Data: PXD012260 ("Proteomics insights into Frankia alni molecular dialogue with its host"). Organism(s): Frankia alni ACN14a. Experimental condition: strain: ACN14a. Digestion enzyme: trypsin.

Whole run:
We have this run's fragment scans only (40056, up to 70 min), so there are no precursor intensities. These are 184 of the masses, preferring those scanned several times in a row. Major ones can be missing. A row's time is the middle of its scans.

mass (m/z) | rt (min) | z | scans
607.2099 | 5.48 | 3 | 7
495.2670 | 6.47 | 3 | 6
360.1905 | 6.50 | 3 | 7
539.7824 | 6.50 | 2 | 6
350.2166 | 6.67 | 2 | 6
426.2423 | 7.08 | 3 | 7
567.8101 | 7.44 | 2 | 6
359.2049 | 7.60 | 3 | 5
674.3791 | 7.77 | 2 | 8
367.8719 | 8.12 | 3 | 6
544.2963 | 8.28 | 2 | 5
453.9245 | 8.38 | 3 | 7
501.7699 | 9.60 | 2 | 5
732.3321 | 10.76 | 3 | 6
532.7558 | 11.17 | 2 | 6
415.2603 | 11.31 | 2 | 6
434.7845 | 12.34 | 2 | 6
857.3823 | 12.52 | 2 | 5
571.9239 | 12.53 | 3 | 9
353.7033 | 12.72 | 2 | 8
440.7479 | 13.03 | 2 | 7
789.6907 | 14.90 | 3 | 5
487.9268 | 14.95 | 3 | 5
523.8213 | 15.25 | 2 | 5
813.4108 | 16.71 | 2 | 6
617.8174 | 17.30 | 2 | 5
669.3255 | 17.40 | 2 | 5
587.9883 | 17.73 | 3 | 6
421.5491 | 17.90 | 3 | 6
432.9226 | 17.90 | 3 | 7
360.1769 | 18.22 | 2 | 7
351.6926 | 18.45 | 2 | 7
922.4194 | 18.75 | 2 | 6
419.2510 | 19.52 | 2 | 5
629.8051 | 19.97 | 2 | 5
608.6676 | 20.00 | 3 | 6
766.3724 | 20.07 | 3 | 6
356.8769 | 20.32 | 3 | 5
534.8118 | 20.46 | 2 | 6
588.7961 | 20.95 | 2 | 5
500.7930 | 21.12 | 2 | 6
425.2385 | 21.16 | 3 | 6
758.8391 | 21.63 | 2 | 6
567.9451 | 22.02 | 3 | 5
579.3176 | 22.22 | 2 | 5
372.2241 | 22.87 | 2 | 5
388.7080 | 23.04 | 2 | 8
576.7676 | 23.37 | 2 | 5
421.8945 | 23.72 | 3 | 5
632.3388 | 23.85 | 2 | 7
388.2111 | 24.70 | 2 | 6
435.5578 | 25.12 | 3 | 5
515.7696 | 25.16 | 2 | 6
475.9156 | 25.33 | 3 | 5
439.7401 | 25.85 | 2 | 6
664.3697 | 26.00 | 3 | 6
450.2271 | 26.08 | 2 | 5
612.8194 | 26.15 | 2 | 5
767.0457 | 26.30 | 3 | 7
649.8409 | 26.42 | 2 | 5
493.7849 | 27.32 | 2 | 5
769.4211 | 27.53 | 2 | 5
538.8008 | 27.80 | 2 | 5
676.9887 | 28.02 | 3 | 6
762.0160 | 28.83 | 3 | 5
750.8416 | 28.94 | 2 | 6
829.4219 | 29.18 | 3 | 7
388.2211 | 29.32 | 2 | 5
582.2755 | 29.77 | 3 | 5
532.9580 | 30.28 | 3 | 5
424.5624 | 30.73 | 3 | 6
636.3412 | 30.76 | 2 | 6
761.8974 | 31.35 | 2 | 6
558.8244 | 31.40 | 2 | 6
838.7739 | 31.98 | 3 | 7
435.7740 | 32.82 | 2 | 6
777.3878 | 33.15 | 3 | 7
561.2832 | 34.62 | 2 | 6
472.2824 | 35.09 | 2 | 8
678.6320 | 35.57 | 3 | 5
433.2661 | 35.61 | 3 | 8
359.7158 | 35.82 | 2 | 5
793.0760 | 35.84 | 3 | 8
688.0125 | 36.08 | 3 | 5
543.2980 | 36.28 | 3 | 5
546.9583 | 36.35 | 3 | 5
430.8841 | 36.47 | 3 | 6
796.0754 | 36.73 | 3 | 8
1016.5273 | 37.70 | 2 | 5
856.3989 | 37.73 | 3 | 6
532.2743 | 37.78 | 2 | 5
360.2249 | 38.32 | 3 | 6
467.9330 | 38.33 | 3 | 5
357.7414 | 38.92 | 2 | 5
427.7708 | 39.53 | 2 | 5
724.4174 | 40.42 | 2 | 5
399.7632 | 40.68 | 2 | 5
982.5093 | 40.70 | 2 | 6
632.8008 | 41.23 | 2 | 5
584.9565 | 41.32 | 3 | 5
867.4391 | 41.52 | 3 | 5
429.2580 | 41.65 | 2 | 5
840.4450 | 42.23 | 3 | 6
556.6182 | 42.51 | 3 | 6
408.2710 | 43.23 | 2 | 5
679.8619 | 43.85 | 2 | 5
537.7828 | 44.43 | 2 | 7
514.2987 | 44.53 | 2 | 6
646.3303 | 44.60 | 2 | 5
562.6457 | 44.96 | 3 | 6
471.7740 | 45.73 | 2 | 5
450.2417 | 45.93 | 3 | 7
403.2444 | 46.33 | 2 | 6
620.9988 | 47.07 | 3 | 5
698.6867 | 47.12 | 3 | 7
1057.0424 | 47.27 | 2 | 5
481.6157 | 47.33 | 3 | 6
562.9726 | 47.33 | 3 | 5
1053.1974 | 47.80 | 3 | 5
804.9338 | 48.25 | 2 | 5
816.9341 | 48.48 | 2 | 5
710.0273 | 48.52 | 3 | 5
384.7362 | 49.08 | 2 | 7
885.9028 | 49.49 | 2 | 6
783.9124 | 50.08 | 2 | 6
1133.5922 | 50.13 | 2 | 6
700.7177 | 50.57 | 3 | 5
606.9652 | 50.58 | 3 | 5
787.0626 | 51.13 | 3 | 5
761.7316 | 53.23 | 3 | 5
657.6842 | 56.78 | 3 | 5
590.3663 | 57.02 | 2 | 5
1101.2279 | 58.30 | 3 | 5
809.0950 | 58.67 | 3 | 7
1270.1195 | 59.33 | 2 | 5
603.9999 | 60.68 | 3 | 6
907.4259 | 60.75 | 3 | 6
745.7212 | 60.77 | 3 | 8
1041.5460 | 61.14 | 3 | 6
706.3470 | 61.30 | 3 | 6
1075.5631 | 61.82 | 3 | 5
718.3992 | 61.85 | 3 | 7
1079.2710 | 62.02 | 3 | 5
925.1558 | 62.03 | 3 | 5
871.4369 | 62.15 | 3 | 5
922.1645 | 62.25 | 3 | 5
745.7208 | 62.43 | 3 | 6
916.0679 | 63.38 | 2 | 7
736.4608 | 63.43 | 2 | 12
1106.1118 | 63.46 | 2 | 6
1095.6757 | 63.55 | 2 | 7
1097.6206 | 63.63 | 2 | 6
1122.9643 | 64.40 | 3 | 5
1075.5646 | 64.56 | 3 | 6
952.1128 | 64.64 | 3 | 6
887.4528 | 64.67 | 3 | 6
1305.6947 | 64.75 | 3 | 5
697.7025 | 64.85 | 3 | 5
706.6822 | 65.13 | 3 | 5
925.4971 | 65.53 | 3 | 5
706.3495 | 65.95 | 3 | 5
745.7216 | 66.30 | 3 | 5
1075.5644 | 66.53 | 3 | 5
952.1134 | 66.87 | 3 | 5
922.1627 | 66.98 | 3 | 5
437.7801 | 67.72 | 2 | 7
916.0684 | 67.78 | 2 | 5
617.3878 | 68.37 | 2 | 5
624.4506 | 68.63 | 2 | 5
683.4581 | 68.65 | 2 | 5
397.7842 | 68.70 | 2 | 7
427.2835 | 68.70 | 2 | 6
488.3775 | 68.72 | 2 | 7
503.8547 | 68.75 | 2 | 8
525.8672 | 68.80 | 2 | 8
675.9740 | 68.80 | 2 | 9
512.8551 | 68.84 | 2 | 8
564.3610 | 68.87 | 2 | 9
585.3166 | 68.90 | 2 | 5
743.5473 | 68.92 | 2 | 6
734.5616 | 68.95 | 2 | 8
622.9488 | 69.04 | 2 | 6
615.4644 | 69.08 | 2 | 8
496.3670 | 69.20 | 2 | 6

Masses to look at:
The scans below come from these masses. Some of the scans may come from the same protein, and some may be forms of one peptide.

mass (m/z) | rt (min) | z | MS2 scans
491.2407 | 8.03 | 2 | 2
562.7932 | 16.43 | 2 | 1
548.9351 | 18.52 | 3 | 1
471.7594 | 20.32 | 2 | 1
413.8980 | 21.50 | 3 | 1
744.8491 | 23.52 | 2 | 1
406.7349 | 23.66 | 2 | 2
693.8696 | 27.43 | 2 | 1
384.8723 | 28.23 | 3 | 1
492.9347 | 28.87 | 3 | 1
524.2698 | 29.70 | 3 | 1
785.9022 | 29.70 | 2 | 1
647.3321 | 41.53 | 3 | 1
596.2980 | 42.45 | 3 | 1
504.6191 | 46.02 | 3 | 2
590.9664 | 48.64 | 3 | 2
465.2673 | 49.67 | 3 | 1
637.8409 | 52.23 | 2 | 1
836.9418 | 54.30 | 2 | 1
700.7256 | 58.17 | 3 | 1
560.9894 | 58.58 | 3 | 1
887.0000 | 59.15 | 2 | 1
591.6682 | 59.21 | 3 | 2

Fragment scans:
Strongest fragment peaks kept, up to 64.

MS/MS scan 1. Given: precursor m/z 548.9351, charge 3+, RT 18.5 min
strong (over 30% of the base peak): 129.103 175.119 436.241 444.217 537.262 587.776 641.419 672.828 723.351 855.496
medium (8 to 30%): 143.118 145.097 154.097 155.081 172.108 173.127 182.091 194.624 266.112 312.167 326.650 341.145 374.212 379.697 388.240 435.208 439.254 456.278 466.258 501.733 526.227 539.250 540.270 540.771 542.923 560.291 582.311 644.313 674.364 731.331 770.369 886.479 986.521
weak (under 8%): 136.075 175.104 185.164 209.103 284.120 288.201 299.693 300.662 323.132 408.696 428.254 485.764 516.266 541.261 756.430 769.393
First choice: QATGLTADESAPDGRR [99%]
From: Adenylate cyclase (FRAAL0057, Q0RUJ9)
Identified fragments:
172.11 a(2)
175.12 y(1)
182.09 b(2)-18
194.62 y(3)^2
284.12 b(3)-17
300.66 y(5)^2
341.15 b(4)-17
379.70 y(7)^2
388.24 y(3)
435.21 y(8)-18^2
444.22 y(8)^2
501.73 y(9)^2
542.92 p-18^3
582.31 y(5)-18
587.78 y(11)^2
644.31 y(12)^2
672.83 y(13)^2
723.35 y(14)^2

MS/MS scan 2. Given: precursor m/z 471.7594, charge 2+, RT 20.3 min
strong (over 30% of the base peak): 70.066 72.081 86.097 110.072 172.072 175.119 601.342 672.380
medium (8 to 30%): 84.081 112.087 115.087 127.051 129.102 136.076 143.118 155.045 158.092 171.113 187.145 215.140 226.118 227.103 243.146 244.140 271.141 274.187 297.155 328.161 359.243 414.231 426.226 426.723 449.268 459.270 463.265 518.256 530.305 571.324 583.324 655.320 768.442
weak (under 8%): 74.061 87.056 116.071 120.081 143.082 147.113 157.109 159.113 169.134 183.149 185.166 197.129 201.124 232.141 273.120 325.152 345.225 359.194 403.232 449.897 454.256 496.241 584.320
First choice: GNVAAANLGR [99%]
From: Adenylate cyclase (FRAAL0057, Q0RUJ9)
Identified fragments:
72.08 imm. V
86.10 imm. L/I
87.06 imm. N
112.09 imm. R-17
115.09 internal AA-28
143.08 internal AA
143.12 internal VA-28
155.05 b(2)-17
157.11 y(1)-18
158.09 y(1)-17
171.11 internal VA
172.07 b(2)
175.12 y(1)
232.14 y(2)
243.15 a(3)
271.14 b(3)
325.15 b(4)-17
328.16 internal AAAN
345.23 y(3)
459.27 y(4)
530.31 y(5)
584.32 y(6)-17
601.34 y(6)
672.38 y(7)

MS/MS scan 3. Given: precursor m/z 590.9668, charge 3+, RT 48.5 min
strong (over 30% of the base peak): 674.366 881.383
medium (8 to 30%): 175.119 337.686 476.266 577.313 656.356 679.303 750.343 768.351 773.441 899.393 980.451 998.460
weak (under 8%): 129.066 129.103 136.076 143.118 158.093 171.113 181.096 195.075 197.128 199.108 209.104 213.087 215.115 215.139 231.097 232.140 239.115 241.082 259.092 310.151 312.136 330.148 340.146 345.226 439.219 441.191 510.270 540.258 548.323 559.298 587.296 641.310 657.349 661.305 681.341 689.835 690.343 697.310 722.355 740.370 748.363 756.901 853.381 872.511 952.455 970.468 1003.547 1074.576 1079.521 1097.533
First choice: EESITHAMVVPTMLGR [99%]
From: O-succinylbenzoate--CoA ligase (OSB-CoA synthetase) (O-succinylbenzoyl-CoA synthetase) (FRAAL1950, Q0RPD3)
Identified fragments:
143.12 internal LG-28
158.09 y(1)-17
171.11 internal LG
175.12 y(1)
181.10 internal PT-18
197.13 internal VP
199.11 internal PT
209.10 internal HA
215.12 y(2)-17
215.14 internal IT
231.10 a(2)
232.14 y(2)
239.12 internal TH
241.08 b(2)-18
259.09 b(2)
310.15 internal THA
312.14 internal PTM-18
330.15 internal PTM
337.69 y(6)^2
340.15 internal HAM
345.23 y(3)
441.19 internal THAM
476.27 y(4)
540.26 b(10)-18^2
559.30 y(5)-18
577.31 y(5)
656.36 y(6)-18
674.37 y(6)
679.30 b(6)-18
697.31 b(6)
750.34 b(7)-18
756.90 y(14)^2
768.35 b(7)
773.44 y(7)
872.51 y(8)
881.38 b(8)-18
899.39 b(8)
970.47 a(9)
980.45 b(9)-18
998.46 b(9)
1003.55 y(9)
1074.58 y(10)
1079.52 b(10)-18
1097.53 b(10)

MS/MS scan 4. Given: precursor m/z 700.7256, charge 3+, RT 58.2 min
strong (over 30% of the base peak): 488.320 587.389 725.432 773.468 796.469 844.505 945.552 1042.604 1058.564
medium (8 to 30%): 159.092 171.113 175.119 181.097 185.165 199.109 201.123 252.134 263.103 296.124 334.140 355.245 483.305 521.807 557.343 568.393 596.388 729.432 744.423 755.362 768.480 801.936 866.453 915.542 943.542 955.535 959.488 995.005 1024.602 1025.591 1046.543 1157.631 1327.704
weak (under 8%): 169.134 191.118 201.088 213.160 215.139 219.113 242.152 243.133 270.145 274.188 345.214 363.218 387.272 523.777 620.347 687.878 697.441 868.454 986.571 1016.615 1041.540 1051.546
First choice: RVVQLEAFDPTAWVTIVR [99%]
From: O-succinylbenzoate--CoA ligase (OSB-CoA synthetase) (O-succinylbenzoyl-CoA synthetase) (FRAAL1950, Q0RPD3)
Identified fragments:
159.09 imm. W
171.11 internal PT-28
175.12 y(1)
181.10 internal PT-18
185.17 internal IV-28
191.12 internal AF-28
199.11 internal PT
201.09 internal EA
201.12 internal VT
213.16 internal IV
215.14 internal TI
219.11 internal AF
242.15 internal QL
243.13 internal LE
252.13 internal PTA-18
263.10 internal FD
270.15 internal PTA
274.19 y(2)
334.14 internal AFD
355.25 b(3)
363.22 b(6)^2
387.27 y(3)
483.31 b(4)
488.32 y(4)
521.81 y(9)^2
568.39 a(5)
587.39 y(5)
596.39 b(5)
697.44 a(6)
725.43 b(6)
773.47 y(6)
796.47 b(7)
844.51 y(7)
915.54 a(8)
943.54 b(8)
945.55 y(8)
1024.60 y(9)-18
1041.54 b(9)-17
1042.60 y(9)
1058.56 b(9)
1157.63 y(10)
1327.70 b(12)

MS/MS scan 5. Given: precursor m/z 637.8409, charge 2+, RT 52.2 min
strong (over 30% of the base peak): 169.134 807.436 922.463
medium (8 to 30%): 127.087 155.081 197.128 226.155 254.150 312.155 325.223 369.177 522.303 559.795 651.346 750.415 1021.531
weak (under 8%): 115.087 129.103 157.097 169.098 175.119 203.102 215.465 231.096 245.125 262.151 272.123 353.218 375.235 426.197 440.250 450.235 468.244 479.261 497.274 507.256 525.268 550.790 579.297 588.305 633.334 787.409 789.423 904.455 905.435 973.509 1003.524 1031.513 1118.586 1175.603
First choice: VGPVDGVEFLSR [99%]
From: O-succinylbenzoate--CoA ligase (OSB-CoA synthetase) (O-succinylbenzoyl-CoA synthetase) (FRAAL1950, Q0RPD3)
Identified fragments:
127.09 internal GP-28
129.10 a(2)
155.08 internal GP
157.10 b(2)
169.13 internal PV-28
175.12 y(1)
197.13 internal PV
226.16 a(3)
245.13 y(2)-17
254.15 b(3)
262.15 y(2)
272.12 internal VDG
312.16 internal PVD
325.22 a(4)
353.22 b(4)
369.18 internal GPVD
375.24 y(3)
440.25 a(5)
450.24 b(5)-18
468.24 b(5)
497.27 a(6)
507.26 b(6)-18
522.30 y(4)
525.27 b(6)
550.79 y(10)-18^2
559.80 y(10)^2
579.30 y(11)-18^2
588.31 y(11)^2
633.33 y(5)-18
651.35 y(5)
750.42 y(6)
789.42 y(7)-18
807.44 y(7)
904.46 y(8)-18
905.44 y(8)-17
922.46 y(8)
1003.52 y(9)-18
1021.53 y(9)
1118.59 y(10)
1175.60 y(11)

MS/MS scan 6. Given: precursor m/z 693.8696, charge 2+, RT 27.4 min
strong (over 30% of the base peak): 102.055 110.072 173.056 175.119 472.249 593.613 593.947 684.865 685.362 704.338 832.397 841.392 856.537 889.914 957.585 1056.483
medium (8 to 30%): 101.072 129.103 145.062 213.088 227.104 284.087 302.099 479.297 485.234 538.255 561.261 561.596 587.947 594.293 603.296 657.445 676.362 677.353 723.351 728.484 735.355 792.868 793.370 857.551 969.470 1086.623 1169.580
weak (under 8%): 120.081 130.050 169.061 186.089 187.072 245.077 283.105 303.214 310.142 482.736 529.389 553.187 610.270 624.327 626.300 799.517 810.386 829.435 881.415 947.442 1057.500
First choice: QGDETGAAQLLKR [99%]
From: Adenylate cyclase (FRAAL0057, Q0RUJ9)
Identified fragments:
101.07 a(1)
102.06 imm. E
169.06 b(2)-17
175.12 y(1)
186.09 b(2)
283.11 b(3)-18
284.09 b(3)-17
303.21 y(2)
479.30 y(9)^2
529.39 y(4)
657.45 y(5)
684.87 p-18^2
685.36 p-17^2
728.48 y(6)
799.52 y(7)
856.54 y(8)
957.59 y(9)
1086.62 y(10)
Likely also present: DGEPPDYHLSHQTMPAER, 3+, precursor 693.98. Ions: b(2) 173.06, b(3) 302.10, y(4) 472.25, y(5) 603.30, y(6) 704.34, y(7) 832.40, y(10) 1169.58

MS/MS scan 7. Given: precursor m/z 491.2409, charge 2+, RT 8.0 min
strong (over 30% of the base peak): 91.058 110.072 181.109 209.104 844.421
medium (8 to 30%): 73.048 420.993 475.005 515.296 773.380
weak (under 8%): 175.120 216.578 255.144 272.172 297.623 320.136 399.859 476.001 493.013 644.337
First choice: HAEESGVPR [99%]
From: Adenylate cyclase (FRAAL0057, Q0RUJ9)
Identified fragments:
110.07 imm. H
175.12 y(1)
181.11 a(2)
209.10 b(2)
255.14 y(2)-17
272.17 y(2)
320.14 b(3)-18
515.30 y(5)
644.34 y(6)
773.38 y(7)
844.42 y(8)

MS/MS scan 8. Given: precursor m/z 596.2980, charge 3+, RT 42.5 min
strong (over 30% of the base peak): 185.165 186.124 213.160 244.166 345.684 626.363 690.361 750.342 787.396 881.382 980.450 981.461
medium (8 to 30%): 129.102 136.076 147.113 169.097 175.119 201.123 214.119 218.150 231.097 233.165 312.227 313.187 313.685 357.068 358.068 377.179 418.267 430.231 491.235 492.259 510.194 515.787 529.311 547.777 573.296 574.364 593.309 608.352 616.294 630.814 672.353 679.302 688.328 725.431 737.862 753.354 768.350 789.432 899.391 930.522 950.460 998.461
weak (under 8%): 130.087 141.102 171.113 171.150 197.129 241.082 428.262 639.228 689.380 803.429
Compared with scan 3, this peptide measures about 15.99 Da heavier. Recurring here: scan 3's b(7), b(8), b(9) and y(1). Moved by the same mass, divided by the ion's charge: scan 3's y(4) to 492.26, y(5) to 593.31, y(6) to 690.36, y(6)^2 to 345.68, y(7) to 789.43.
First choice: EESITHAMVVPTM[+15.9949]LGR [90%]
From: O-succinylbenzoate--CoA ligase (OSB-CoA synthetase) (O-succinylbenzoyl-CoA synthetase) (FRAAL1950, Q0RPD3)
Identified fragments:
175.12 y(1)
231.10 a(2)
241.08 b(2)-18
313.69 y(6)-64^2
345.68 y(6)^2
428.26 y(4)-64
492.26 y(4)
529.31 y(5)-64
593.31 y(5)
626.36 y(6)-64
672.35 y(6)-18
679.30 b(6)-18
690.36 y(6)
725.43 y(7)-64
750.34 b(7)-18
768.35 b(7)
789.43 y(7)
881.38 b(8)-18
899.39 b(8)
980.45 b(9)-18
981.46 b(9)-18 isotope
998.46 b(9)

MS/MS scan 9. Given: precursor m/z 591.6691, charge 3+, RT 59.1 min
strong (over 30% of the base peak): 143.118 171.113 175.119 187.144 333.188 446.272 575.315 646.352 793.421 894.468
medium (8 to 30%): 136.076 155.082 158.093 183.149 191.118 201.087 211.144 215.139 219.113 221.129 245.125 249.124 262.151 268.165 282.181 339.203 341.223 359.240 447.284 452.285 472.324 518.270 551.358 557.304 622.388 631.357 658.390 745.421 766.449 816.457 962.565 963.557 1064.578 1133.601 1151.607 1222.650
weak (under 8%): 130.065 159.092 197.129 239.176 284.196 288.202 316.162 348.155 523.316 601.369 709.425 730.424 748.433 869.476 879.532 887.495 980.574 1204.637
First choice: VALGPLASGLTFAELASR [99%]
From: O-succinylbenzoate--CoA ligase (OSB-CoA synthetase) (O-succinylbenzoyl-CoA synthetase) (FRAAL1950, Q0RPD3)
Identified fragments:
143.12 a(2)
155.08 internal GP
158.09 y(1)-17
171.11 b(2)
175.12 y(1)
183.15 internal PL-28
187.14 internal LT-28
191.12 internal FA-28
197.13 internal LT-18
201.09 internal AE
211.14 internal PL
215.14 internal LT
219.11 internal FA
221.13 internal TF-28
245.13 y(2)-17
249.12 internal TF
262.15 y(2)
268.17 internal LGP
282.18 internal PLA
284.20 b(3)
316.16 y(3)-17
333.19 y(3)
339.20 internal ALGP
341.22 b(4)
348.16 internal FAE
446.27 y(4)
551.36 b(6)
557.30 y(5)-18
575.32 y(5)
622.39 b(7)
646.35 y(6)
709.43 b(8)
748.43 b(9)-18
766.45 b(9)
793.42 y(7)
879.53 b(10)
894.47 y(8)
962.57 b(11)-18
980.57 b(11)
1064.58 y(10)
1133.60 y(11)-18
1151.61 y(11)
1204.64 y(12)-18
1222.65 y(12)

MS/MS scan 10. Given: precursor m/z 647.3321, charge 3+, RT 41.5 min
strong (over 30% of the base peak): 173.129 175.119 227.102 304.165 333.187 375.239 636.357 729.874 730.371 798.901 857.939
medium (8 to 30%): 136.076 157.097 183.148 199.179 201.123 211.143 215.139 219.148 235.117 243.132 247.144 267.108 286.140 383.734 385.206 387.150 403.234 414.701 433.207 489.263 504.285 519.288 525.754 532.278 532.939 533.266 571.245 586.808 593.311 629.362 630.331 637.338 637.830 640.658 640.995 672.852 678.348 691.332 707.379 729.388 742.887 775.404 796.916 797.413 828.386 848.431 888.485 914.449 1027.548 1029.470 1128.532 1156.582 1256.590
First choice: ELVHPDRSDLPGVEAFR isolated at M+3 [65%]; alternatively other [35%]
From: Adenylate cyclase (FRAAL0057, Q0RUJ9), if the peptide is right
Identified fragments:
175.12 y(1)
215.14 a(2)
243.13 b(2)
630.33 b(11)^2
640.66 p-17^3
641.00 p-17^3 isotope
678.35 y(6)
691.33 b(6)
729.87 y(13)^2
730.37 y(13)^2 isotope
775.40 y(7)
888.49 y(8)

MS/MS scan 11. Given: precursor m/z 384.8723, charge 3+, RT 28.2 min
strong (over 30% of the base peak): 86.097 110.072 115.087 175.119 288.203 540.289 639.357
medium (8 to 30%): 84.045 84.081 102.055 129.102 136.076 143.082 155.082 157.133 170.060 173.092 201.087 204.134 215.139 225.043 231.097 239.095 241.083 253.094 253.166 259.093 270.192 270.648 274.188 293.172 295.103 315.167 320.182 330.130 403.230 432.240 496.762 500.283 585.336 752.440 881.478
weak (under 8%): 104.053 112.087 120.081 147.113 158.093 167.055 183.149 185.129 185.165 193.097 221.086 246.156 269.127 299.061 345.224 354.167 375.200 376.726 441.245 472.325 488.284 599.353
First choice: AAEEIVHDLR [99%]
From: Adenylate cyclase (FRAAL0057, Q0RUJ9)
Identified fragments:
84.05 imm. E-18
86.10 imm. L/I
102.06 imm. E
110.07 imm. H
112.09 imm. R-17
115.09 a(2)
143.08 b(2)
158.09 y(1)-17
173.09 internal AE-28
175.12 y(1)
201.09 internal AE
231.10 internal EE-28
241.08 internal EE-18
253.09 internal HD
259.09 internal EE
270.19 y(2)-18
270.65 y(4)^2
288.20 y(2)
320.18 y(5)^2
330.13 internal AEE
376.73 y(6)^2
403.23 y(3)
432.24 y(7)-18^2
441.25 y(7)^2
496.76 y(8)-18^2
540.29 y(4)
639.36 y(5)
752.44 y(6)
881.48 y(7)

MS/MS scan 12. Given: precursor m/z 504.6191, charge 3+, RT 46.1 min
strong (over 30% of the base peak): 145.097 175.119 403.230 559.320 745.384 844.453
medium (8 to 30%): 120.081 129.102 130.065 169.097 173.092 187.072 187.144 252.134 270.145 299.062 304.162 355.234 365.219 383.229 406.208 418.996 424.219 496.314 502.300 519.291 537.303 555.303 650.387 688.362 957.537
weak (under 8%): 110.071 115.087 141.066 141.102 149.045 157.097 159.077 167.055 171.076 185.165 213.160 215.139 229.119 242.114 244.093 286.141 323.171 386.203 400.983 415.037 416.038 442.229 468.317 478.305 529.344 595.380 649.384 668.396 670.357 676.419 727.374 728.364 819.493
First choice: TAPATIIVGEGVVER [99%]
From: O-succinylbenzoate--CoA ligase (OSB-CoA synthetase) (O-succinylbenzoyl-CoA synthetase) (FRAAL1950, Q0RPD3)
Identified fragments:
129.10 internal VG-28
141.10 internal AP-28
145.10 a(2)
157.10 internal VG
159.08 internal GE-28
169.10 internal AP
173.09 b(2)
175.12 y(1)
185.17 internal IV-28
187.07 internal GE
187.14 internal TI-28
213.16 internal IV
215.14 internal TI
229.12 internal VE
244.09 internal GEG
252.13 b(3)-18
270.15 b(3)
286.14 internal VGE
304.16 y(2)
323.17 b(4)-18
383.23 internal PATI
386.20 y(3)-17
403.23 y(3)
424.22 b(5)-18
442.23 b(5)
496.31 internal PATII
502.30 y(4)
537.30 b(6)-18
559.32 y(5)
595.38 internal PATIIV
650.39 b(7)-18
668.40 b(7)
670.36 y(6)-18
688.36 y(6)
727.37 y(7)-18
728.36 y(7)-17
745.38 y(7)
844.45 y(8)
957.54 y(9)

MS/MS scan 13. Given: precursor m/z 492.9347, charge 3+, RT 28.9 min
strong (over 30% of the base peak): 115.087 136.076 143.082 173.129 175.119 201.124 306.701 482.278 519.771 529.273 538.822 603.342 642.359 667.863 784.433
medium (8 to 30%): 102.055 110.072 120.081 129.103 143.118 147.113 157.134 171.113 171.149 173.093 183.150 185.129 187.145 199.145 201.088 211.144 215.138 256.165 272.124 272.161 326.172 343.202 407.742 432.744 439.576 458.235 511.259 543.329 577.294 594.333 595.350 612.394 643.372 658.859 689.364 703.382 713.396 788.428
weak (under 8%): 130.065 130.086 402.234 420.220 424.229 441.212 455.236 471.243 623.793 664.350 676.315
Compared with scan 11, this peptide measures about 324.19 Da heavier. Recurring here: scan 11's b(2) and y(1). Shifted by that mass, divided by the ion's charge: scan 11's y(2) to 612.39 (y(5) here), y(4)^2 to 432.74 (y(7)^2 here), y(5)^2 to 482.28 (y(8)^2 here), y(6)^2 to 538.82 (y(9)^2 here), y(7)^2 to 603.34 (y(10)^2 here).
First choice: AAEEIVHDLRAPR [99%]
From: Adenylate cyclase (FRAAL0057, Q0RUJ9)
Identified fragments:
102.06 imm. E
110.07 imm. H
115.09 a(2)
143.08 b(2)
175.12 y(1)
272.12 b(3)
306.70 y(5)^2
424.23 y(7)-17^2
432.74 y(7)^2
471.24 internal EEIV
482.28 y(8)^2
538.82 y(9)^2
594.33 y(10)-18^2
603.34 y(10)^2
612.39 y(5)
658.86 y(11)-18^2
667.86 y(11)^2
703.38 y(12)^2
Likely also present: SIAAIAPGER, 2+, precursor 492.78. Ions: b(2) 201.12, b(3) 272.16, y(4) 458.24, y(5) 529.27, y(6) 642.36, y(7) 713.40, y(8) 784.43

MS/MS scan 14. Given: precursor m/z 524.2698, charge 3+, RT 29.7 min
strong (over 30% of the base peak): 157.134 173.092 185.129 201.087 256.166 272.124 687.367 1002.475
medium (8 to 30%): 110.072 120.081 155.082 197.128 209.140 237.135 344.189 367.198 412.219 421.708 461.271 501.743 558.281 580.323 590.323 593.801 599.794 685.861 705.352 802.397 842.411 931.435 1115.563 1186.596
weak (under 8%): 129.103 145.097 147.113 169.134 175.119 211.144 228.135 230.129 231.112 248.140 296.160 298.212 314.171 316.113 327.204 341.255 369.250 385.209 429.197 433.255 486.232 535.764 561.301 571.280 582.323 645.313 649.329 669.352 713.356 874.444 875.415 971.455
First choice: AEALALAEDPEGKEK [99%]
From: O-succinylbenzoate--CoA ligase (OSB-CoA synthetase) (O-succinylbenzoyl-CoA synthetase) (FRAAL1950, Q0RPD3)
Identified fragments:
129.10 y(1)-18
147.11 y(1)
157.13 internal AL-28
173.09 a(2)
185.13 internal AL
201.09 b(2)
256.17 internal ALA
272.12 b(3)
296.16 internal EAL-18
298.21 internal LAL
314.17 internal EAL
316.11 internal AED
344.19 y(6)^2
367.20 b(4)-18
369.25 internal ALAL
385.21 b(4)
412.22 internal PEGK
429.20 internal LAED
461.27 y(4)
501.74 y(9)^2
558.28 y(10)^2
593.80 y(11)^2
669.35 y(6)-18
685.86 y(13)^2
687.37 y(6)
802.40 y(7)
931.44 y(8)
1002.48 y(9)
1115.56 y(10)
1186.60 y(11)
Likely also present: QFVGAVEHDGSITGR, 3+, precursor 524.93. Ions: y(1) 175.12, y(6) 590.32, y(7) 705.35, y(8) 842.41, y(9) 971.46

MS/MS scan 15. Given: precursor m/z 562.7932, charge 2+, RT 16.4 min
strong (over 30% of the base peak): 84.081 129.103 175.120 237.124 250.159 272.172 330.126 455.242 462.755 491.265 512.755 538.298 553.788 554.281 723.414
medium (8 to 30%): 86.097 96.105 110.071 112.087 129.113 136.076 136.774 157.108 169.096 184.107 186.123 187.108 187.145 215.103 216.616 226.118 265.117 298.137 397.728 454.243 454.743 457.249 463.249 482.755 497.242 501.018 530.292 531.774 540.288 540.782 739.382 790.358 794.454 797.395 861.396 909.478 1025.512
First choice: VDDAGKYVTR isolated at M+1 [99%]
From: Adenylate cyclase (FRAAL0057, Q0RUJ9)
Identified fragments:
84.08 imm. K-17
112.09 imm. R-17
129.11 imm. R
136.08 imm. Y
157.11 y(1)-18
175.12 y(1)
187.11 a(2)
215.10 b(2)
330.13 b(3)
397.73 y(7)^2
455.24 y(8)^2
512.76 y(9)^2
538.30 y(4)
723.41 y(6)
794.45 y(7)
909.48 y(8)

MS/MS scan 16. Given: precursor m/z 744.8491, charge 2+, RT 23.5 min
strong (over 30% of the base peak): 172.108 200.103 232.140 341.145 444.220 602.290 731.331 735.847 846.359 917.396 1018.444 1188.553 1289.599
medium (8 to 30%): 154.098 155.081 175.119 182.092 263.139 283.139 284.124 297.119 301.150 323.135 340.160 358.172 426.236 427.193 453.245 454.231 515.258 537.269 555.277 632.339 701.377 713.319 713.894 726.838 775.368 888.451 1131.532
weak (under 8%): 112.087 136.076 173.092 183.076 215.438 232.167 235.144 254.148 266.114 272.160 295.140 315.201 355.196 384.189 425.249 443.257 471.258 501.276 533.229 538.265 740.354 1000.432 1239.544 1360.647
First choice: QATGLTADESAPDGR [99%]
From: Adenylate cyclase (FRAAL0057, Q0RUJ9)
Identified fragments:
112.09 imm. R-17
155.08 internal AT-18
172.11 a(2)
173.09 internal AT
175.12 y(1)
182.09 b(2)-18
183.08 b(2)-17
200.10 b(2)
232.14 y(2)
254.15 internal TGL-18
272.16 internal TGL
283.14 b(3)-18
284.12 b(3)-17
301.15 b(3)
340.16 b(4)-18
341.15 b(4)-17
358.17 b(4)
427.19 y(4)-17
444.22 y(4)
453.25 b(5)-18
454.23 b(5)-17
471.26 b(5)
515.26 y(5)
555.28 b(6)-17
602.29 y(6)
713.32 y(7)-18
731.33 y(7)
735.85 p-18^2
740.35 b(8)-18
846.36 y(8)
917.40 y(9)
1000.43 y(10)-18
1018.44 y(10)
1131.53 y(11)
1188.55 y(12)
1239.54 b(13)-18
1289.60 y(13)

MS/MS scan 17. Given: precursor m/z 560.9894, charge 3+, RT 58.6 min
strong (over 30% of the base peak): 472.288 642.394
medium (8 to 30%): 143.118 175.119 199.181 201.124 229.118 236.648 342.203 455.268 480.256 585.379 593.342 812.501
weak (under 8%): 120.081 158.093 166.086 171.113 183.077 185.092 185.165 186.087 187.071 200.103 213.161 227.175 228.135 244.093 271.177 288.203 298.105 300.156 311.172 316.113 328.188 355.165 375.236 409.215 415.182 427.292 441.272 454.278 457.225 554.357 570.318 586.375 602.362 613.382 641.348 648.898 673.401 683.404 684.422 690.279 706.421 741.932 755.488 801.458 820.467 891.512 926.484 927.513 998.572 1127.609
First choice: ILDIVEADGLGLPSLR [98%]
From: O-succinylbenzoate--CoA ligase (OSB-CoA synthetase) (O-succinylbenzoyl-CoA synthetase) (FRAAL1950, Q0RPD3)
Identified fragments:
143.12 internal GL-28
158.09 y(1)-17
171.11 internal GL
175.12 y(1)
185.09 internal PS
185.17 internal IV-28
187.07 internal AD
199.18 a(2)
201.12 internal SL
213.16 internal IV
227.18 b(2)
228.14 y(4)-17^2
229.12 internal LD
236.65 y(4)^2
244.09 internal ADG
271.18 y(2)-17
288.20 y(2)
298.11 internal EAD-18
300.16 internal VEA
316.11 internal EAD
328.19 internal DIV
342.20 b(3)
375.24 y(3)
415.18 internal VEAD
441.27 internal LDIV
454.28 y(4)-18
472.29 y(4)
554.36 b(5)
642.39 y(6)
683.40 b(6)
812.50 y(8)
926.48 b(9)
998.57 y(10)
1127.61 y(11)

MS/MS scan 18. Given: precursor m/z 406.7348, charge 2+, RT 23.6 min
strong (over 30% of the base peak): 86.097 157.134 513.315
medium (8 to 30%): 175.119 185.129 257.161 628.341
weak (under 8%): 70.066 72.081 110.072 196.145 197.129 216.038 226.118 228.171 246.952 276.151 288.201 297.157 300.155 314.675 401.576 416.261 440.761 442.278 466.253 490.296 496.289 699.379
First choice: LADPQLR [99%]
From: O-succinylbenzoate--CoA ligase (OSB-CoA synthetase) (O-succinylbenzoyl-CoA synthetase) (FRAAL1950, Q0RPD3)
Identified fragments:
70.07 imm. P
86.10 imm. L/I
157.13 a(2)
175.12 y(1)
185.13 b(2)
226.12 internal PQ
257.16 y(4)^2
288.20 y(2)
300.16 b(3)
314.68 y(5)^2
416.26 y(3)
496.29 y(4)-17
513.32 y(4)
628.34 y(5)
699.38 y(6)

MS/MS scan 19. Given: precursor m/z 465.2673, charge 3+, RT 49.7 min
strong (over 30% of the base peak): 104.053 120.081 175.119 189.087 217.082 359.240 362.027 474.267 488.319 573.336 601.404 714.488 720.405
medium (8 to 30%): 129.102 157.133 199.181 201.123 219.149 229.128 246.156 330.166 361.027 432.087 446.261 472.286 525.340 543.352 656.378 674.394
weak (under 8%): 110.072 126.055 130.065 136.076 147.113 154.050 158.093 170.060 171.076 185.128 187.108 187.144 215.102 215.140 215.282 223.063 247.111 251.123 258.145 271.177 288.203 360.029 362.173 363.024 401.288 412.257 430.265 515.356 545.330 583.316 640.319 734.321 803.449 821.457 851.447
First choice: KTVTIMFVDIAR [99%]
From: Adenylate cyclase (FRAAL0057, Q0RUJ9)
Identified fragments:
104.05 imm. M
120.08 imm. F
157.13 internal IA-28
158.09 y(1)-17
175.12 y(1)
185.13 internal IA
187.11 internal VD-28
187.14 internal TI-28
201.12 internal TV
215.10 internal VD
215.14 internal TI
229.13 y(2)-17
246.16 y(2)
359.24 y(3)
362.17 internal FVD
412.26 b(4)-18
430.27 b(4)
474.27 y(4)
515.36 a(5)
525.34 b(5)-18
543.35 b(5)
573.34 y(5)
656.38 b(6)-18
674.39 b(6)
720.41 y(6)
803.45 b(7)-18
821.46 b(7)
851.45 y(7)
Likely also present: SELISLIR, 2+, precursor 465.78. Ions: b(2) 217.08, y(2) 288.20, b(3) 330.17, y(3) 401.29, y(4) 488.32, y(5) 601.40, y(6) 714.49

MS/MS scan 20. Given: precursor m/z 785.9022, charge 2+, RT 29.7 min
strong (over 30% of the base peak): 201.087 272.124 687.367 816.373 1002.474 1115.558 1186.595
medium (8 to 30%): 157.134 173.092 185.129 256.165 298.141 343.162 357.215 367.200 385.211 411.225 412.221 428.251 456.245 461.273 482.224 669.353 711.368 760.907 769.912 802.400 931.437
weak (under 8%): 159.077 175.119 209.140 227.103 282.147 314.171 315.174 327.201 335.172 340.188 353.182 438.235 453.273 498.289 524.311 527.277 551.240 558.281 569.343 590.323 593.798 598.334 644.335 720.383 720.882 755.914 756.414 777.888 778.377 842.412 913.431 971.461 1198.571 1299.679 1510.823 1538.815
The same neutral mass as scan 14, at another charge and at about the same time. The peaks in common include scan 14's y(6), y(7), y(8), y(9), y(10), y(10)^2, y(11) and y(11)^2.
First choice: AEALALAEDPEGKEK [99%]
From: O-succinylbenzoate--CoA ligase (OSB-CoA synthetase) (O-succinylbenzoyl-CoA synthetase) (FRAAL1950, Q0RPD3)
Identified fragments:
157.13 internal AL-28
173.09 a(2)
185.13 internal AL
201.09 b(2)
227.10 internal PE
256.17 internal ALA
272.12 b(3)
314.17 internal EAL
357.22 a(4)
367.20 b(4)-18
385.21 b(4)
412.22 internal PEGK
428.25 a(5)
438.24 b(5)-18
456.25 b(5)
461.27 y(4)
558.28 y(10)^2
593.80 y(11)^2
669.35 y(6)-18
687.37 y(6)
802.40 y(7)
913.43 y(8)-18
931.44 y(8)
1002.47 y(9)
1115.56 y(10)
1186.60 y(11)
1299.68 y(12)

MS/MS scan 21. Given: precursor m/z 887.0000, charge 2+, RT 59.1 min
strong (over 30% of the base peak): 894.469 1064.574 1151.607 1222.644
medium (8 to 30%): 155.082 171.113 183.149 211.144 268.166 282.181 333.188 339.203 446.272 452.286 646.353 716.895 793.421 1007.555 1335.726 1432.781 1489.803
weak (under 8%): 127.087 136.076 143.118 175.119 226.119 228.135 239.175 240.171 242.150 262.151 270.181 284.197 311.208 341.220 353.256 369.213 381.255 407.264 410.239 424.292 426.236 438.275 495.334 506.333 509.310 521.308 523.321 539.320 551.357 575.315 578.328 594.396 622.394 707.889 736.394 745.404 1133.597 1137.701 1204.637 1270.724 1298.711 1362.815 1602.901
The same neutral mass as scan 9, in a different charge state and at about the same time. Recurring here: that scan's y(4), y(5), y(6), y(7), y(8), y(10), y(11) and y(12).
First choice: VALGPLASGLTFAELASR [99%]
From: O-succinylbenzoate--CoA ligase (OSB-CoA synthetase) (O-succinylbenzoyl-CoA synthetase) (FRAAL1950, Q0RPD3)
Identified fragments:
127.09 internal GP-28
143.12 a(2)
155.08 internal GP
171.11 b(2)
175.12 y(1)
183.15 internal PL-28
211.14 internal PL
242.15 internal ALG
262.15 y(2)
268.17 internal LGP
282.18 internal PLA
284.20 b(3)
333.19 y(3)
339.20 internal ALGP
341.22 b(4)
369.21 internal PLAS
426.24 internal PLASG
438.28 b(5)
446.27 y(4)
539.32 internal PLASGL
551.36 b(6)
575.32 y(5)
594.40 a(7)
622.39 b(7)
646.35 y(6)
707.89 y(14)-18^2
716.90 y(14)^2
736.39 y(15)-18^2
745.40 y(15)^2
793.42 y(7)
894.47 y(8)
1007.56 y(9)
1064.57 y(10)
1133.60 y(11)-18
1151.61 y(11)
1204.64 y(12)-18
1222.64 y(12)
1335.73 y(13)
1432.78 y(14)
1489.80 y(15)
1602.90 y(16)

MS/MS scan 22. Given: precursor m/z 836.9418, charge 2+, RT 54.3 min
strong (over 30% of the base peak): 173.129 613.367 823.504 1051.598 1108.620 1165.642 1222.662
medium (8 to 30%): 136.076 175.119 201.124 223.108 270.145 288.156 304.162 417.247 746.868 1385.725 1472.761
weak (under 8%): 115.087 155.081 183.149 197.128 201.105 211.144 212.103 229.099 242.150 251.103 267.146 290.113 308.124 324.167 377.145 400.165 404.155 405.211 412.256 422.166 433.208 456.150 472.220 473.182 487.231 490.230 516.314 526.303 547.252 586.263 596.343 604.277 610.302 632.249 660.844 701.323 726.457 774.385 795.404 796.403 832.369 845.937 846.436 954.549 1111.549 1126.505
First choice: SLSYGGGPMPLPVIER [99%]
From: O-succinylbenzoate--CoA ligase (OSB-CoA synthetase) (O-succinylbenzoyl-CoA synthetase) (FRAAL1950, Q0RPD3)
Identified fragments:
136.08 imm. Y
155.08 internal GP
173.13 a(2)
175.12 y(1)
183.15 internal PL-28
197.13 internal PV
201.11 internal PM-28
201.12 b(2)
211.14 internal PL
212.10 internal GGP
223.11 internal SY-28
229.10 internal PM
251.10 internal SY
270.15 b(3)-18
288.16 b(3)
290.11 internal SYG-18
304.16 y(2)
308.12 internal SYG
417.25 y(3)
433.21 b(4)-18
490.23 b(5)-18
516.31 y(4)
526.30 y(9)^2
547.25 b(6)-18
596.34 y(5)-17
604.28 b(7)-18
613.37 y(5)
701.32 b(8)-18
726.46 y(6)
823.50 y(7)
832.37 b(9)-18
954.55 y(8)
1051.60 y(9)
1108.62 y(10)
1165.64 y(11)
1222.66 y(12)
1385.73 y(13)
1472.76 y(14)

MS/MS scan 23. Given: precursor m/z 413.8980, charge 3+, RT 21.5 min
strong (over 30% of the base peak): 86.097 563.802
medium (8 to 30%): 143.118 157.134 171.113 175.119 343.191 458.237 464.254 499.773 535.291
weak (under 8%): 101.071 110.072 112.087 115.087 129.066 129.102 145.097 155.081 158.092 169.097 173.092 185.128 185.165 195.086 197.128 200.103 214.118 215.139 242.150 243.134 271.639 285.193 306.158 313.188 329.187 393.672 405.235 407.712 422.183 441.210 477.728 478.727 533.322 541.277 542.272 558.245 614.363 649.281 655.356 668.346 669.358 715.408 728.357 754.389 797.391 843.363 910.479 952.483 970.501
First choice: LGAALEARPGER [99%]
From: O-succinylbenzoate--CoA ligase (OSB-CoA synthetase) (O-succinylbenzoyl-CoA synthetase) (FRAAL1950, Q0RPD3)
Identified fragments:
86.10 imm. L/I
101.07 internal GA-28
112.09 imm. R-17
129.07 internal GA
143.12 a(2)
155.08 internal PG
157.13 internal AL-28
158.09 y(1)-17
171.11 b(2)
175.12 y(1)
185.13 internal AL
200.10 internal GAA
215.14 internal LE-28
242.15 b(3)
243.13 internal LE
285.19 a(4)
313.19 b(4)
343.19 y(6)^2
407.71 y(7)^2
441.21 y(4)-17
458.24 y(4)
464.25 y(8)^2
499.77 y(9)^2
535.29 y(10)^2
563.80 y(11)^2
668.35 y(6)-17
797.39 y(7)-17
910.48 y(8)-17

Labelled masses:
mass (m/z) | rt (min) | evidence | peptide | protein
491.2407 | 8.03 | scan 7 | HAEESGVPR | Adenylate cyclase (Q0RUJ9)
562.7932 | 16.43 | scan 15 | VDDAGKYVTR isolated at M+1 | Adenylate cyclase (Q0RUJ9)
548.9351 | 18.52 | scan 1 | QATGLTADESAPDGRR | Adenylate cyclase (Q0RUJ9)
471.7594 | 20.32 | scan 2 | GNVAAANLGR | Adenylate cyclase (Q0RUJ9)
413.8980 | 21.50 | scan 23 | LGAALEARPGER | O-succinylbenzoate--CoA ligase (OSB-CoA synthetase) (O-succinylbenzoyl-CoA synthetase) (Q0RPD3)
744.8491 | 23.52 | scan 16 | QATGLTADESAPDGR | Adenylate cyclase (Q0RUJ9)
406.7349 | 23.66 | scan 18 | LADPQLR | O-succinylbenzoate--CoA ligase (OSB-CoA synthetase) (O-succinylbenzoyl-CoA synthetase) (Q0RPD3)
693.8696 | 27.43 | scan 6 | QGDETGAAQLLKR | Adenylate cyclase (Q0RUJ9)
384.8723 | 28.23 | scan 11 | AAEEIVHDLR | Adenylate cyclase (Q0RUJ9)
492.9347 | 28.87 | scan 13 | AAEEIVHDLRAPR | Adenylate cyclase (Q0RUJ9)
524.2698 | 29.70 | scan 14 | AEALALAEDPEGKEK | O-succinylbenzoate--CoA ligase (OSB-CoA synthetase) (O-succinylbenzoyl-CoA synthetase) (Q0RPD3)
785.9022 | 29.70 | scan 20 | AEALALAEDPEGKEK | O-succinylbenzoate--CoA ligase (OSB-CoA synthetase) (O-succinylbenzoyl-CoA synthetase) (Q0RPD3)
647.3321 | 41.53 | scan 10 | ELVHPDRSDLPGVEAFR isolated at M+3 (uncertain) | Adenylate cyclase (Q0RUJ9), if the peptide is right
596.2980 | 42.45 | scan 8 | EESITHAMVVPTM[+15.9949]LGR | O-succinylbenzoate--CoA ligase (OSB-CoA synthetase) (O-succinylbenzoyl-CoA synthetase) (Q0RPD3)
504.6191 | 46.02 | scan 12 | TAPATIIVGEGVVER | O-succinylbenzoate--CoA ligase (OSB-CoA synthetase) (O-succinylbenzoyl-CoA synthetase) (Q0RPD3)
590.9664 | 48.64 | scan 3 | EESITHAMVVPTMLGR | O-succinylbenzoate--CoA ligase (OSB-CoA synthetase) (O-succinylbenzoyl-CoA synthetase) (Q0RPD3)
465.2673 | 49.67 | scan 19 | KTVTIMFVDIAR | Adenylate cyclase (Q0RUJ9)
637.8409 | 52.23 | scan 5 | VGPVDGVEFLSR | O-succinylbenzoate--CoA ligase (OSB-CoA synthetase) (O-succinylbenzoyl-CoA synthetase) (Q0RPD3)
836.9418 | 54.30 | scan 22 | SLSYGGGPMPLPVIER | O-succinylbenzoate--CoA ligase (OSB-CoA synthetase) (O-succinylbenzoyl-CoA synthetase) (Q0RPD3)
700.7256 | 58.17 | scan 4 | RVVQLEAFDPTAWVTIVR | O-succinylbenzoate--CoA ligase (OSB-CoA synthetase) (O-succinylbenzoyl-CoA synthetase) (Q0RPD3)
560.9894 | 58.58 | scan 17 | ILDIVEADGLGLPSLR | O-succinylbenzoate--CoA ligase (OSB-CoA synthetase) (O-succinylbenzoyl-CoA synthetase) (Q0RPD3)
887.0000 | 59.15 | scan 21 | VALGPLASGLTFAELASR | O-succinylbenzoate--CoA ligase (OSB-CoA synthetase) (O-succinylbenzoyl-CoA synthetase) (Q0RPD3)
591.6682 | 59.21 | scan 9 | VALGPLASGLTFAELASR | O-succinylbenzoate--CoA ligase (OSB-CoA synthetase) (O-succinylbenzoyl-CoA synthetase) (Q0RPD3)

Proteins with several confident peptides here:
- Scans 1, 2, 6, 7, 11, 13, 15, 16 and 19: 9 peptides of Adenylate cyclase (FRAAL0057, Q0RUJ9). These scans cover residues 33-44, 303-318, 663-675, 800-808, 875-887, 947-956 and 1044-1053 of its 1067 residues. Scan 10 may belong here too.
- Scans 3, 4, 5, 8, 9, 12, 14, 17, 18, 20, 21, 22 and 23: 10 peptides of O-succinylbenzoate--CoA ligase (OSB-CoA synthetase) (O-succinylbenzoyl-CoA synthetase) (FRAAL1950, Q0RPD3). These scans cover residues 18-35, 39-50, 82-88, 94-135 and 211-276 of its 499 residues.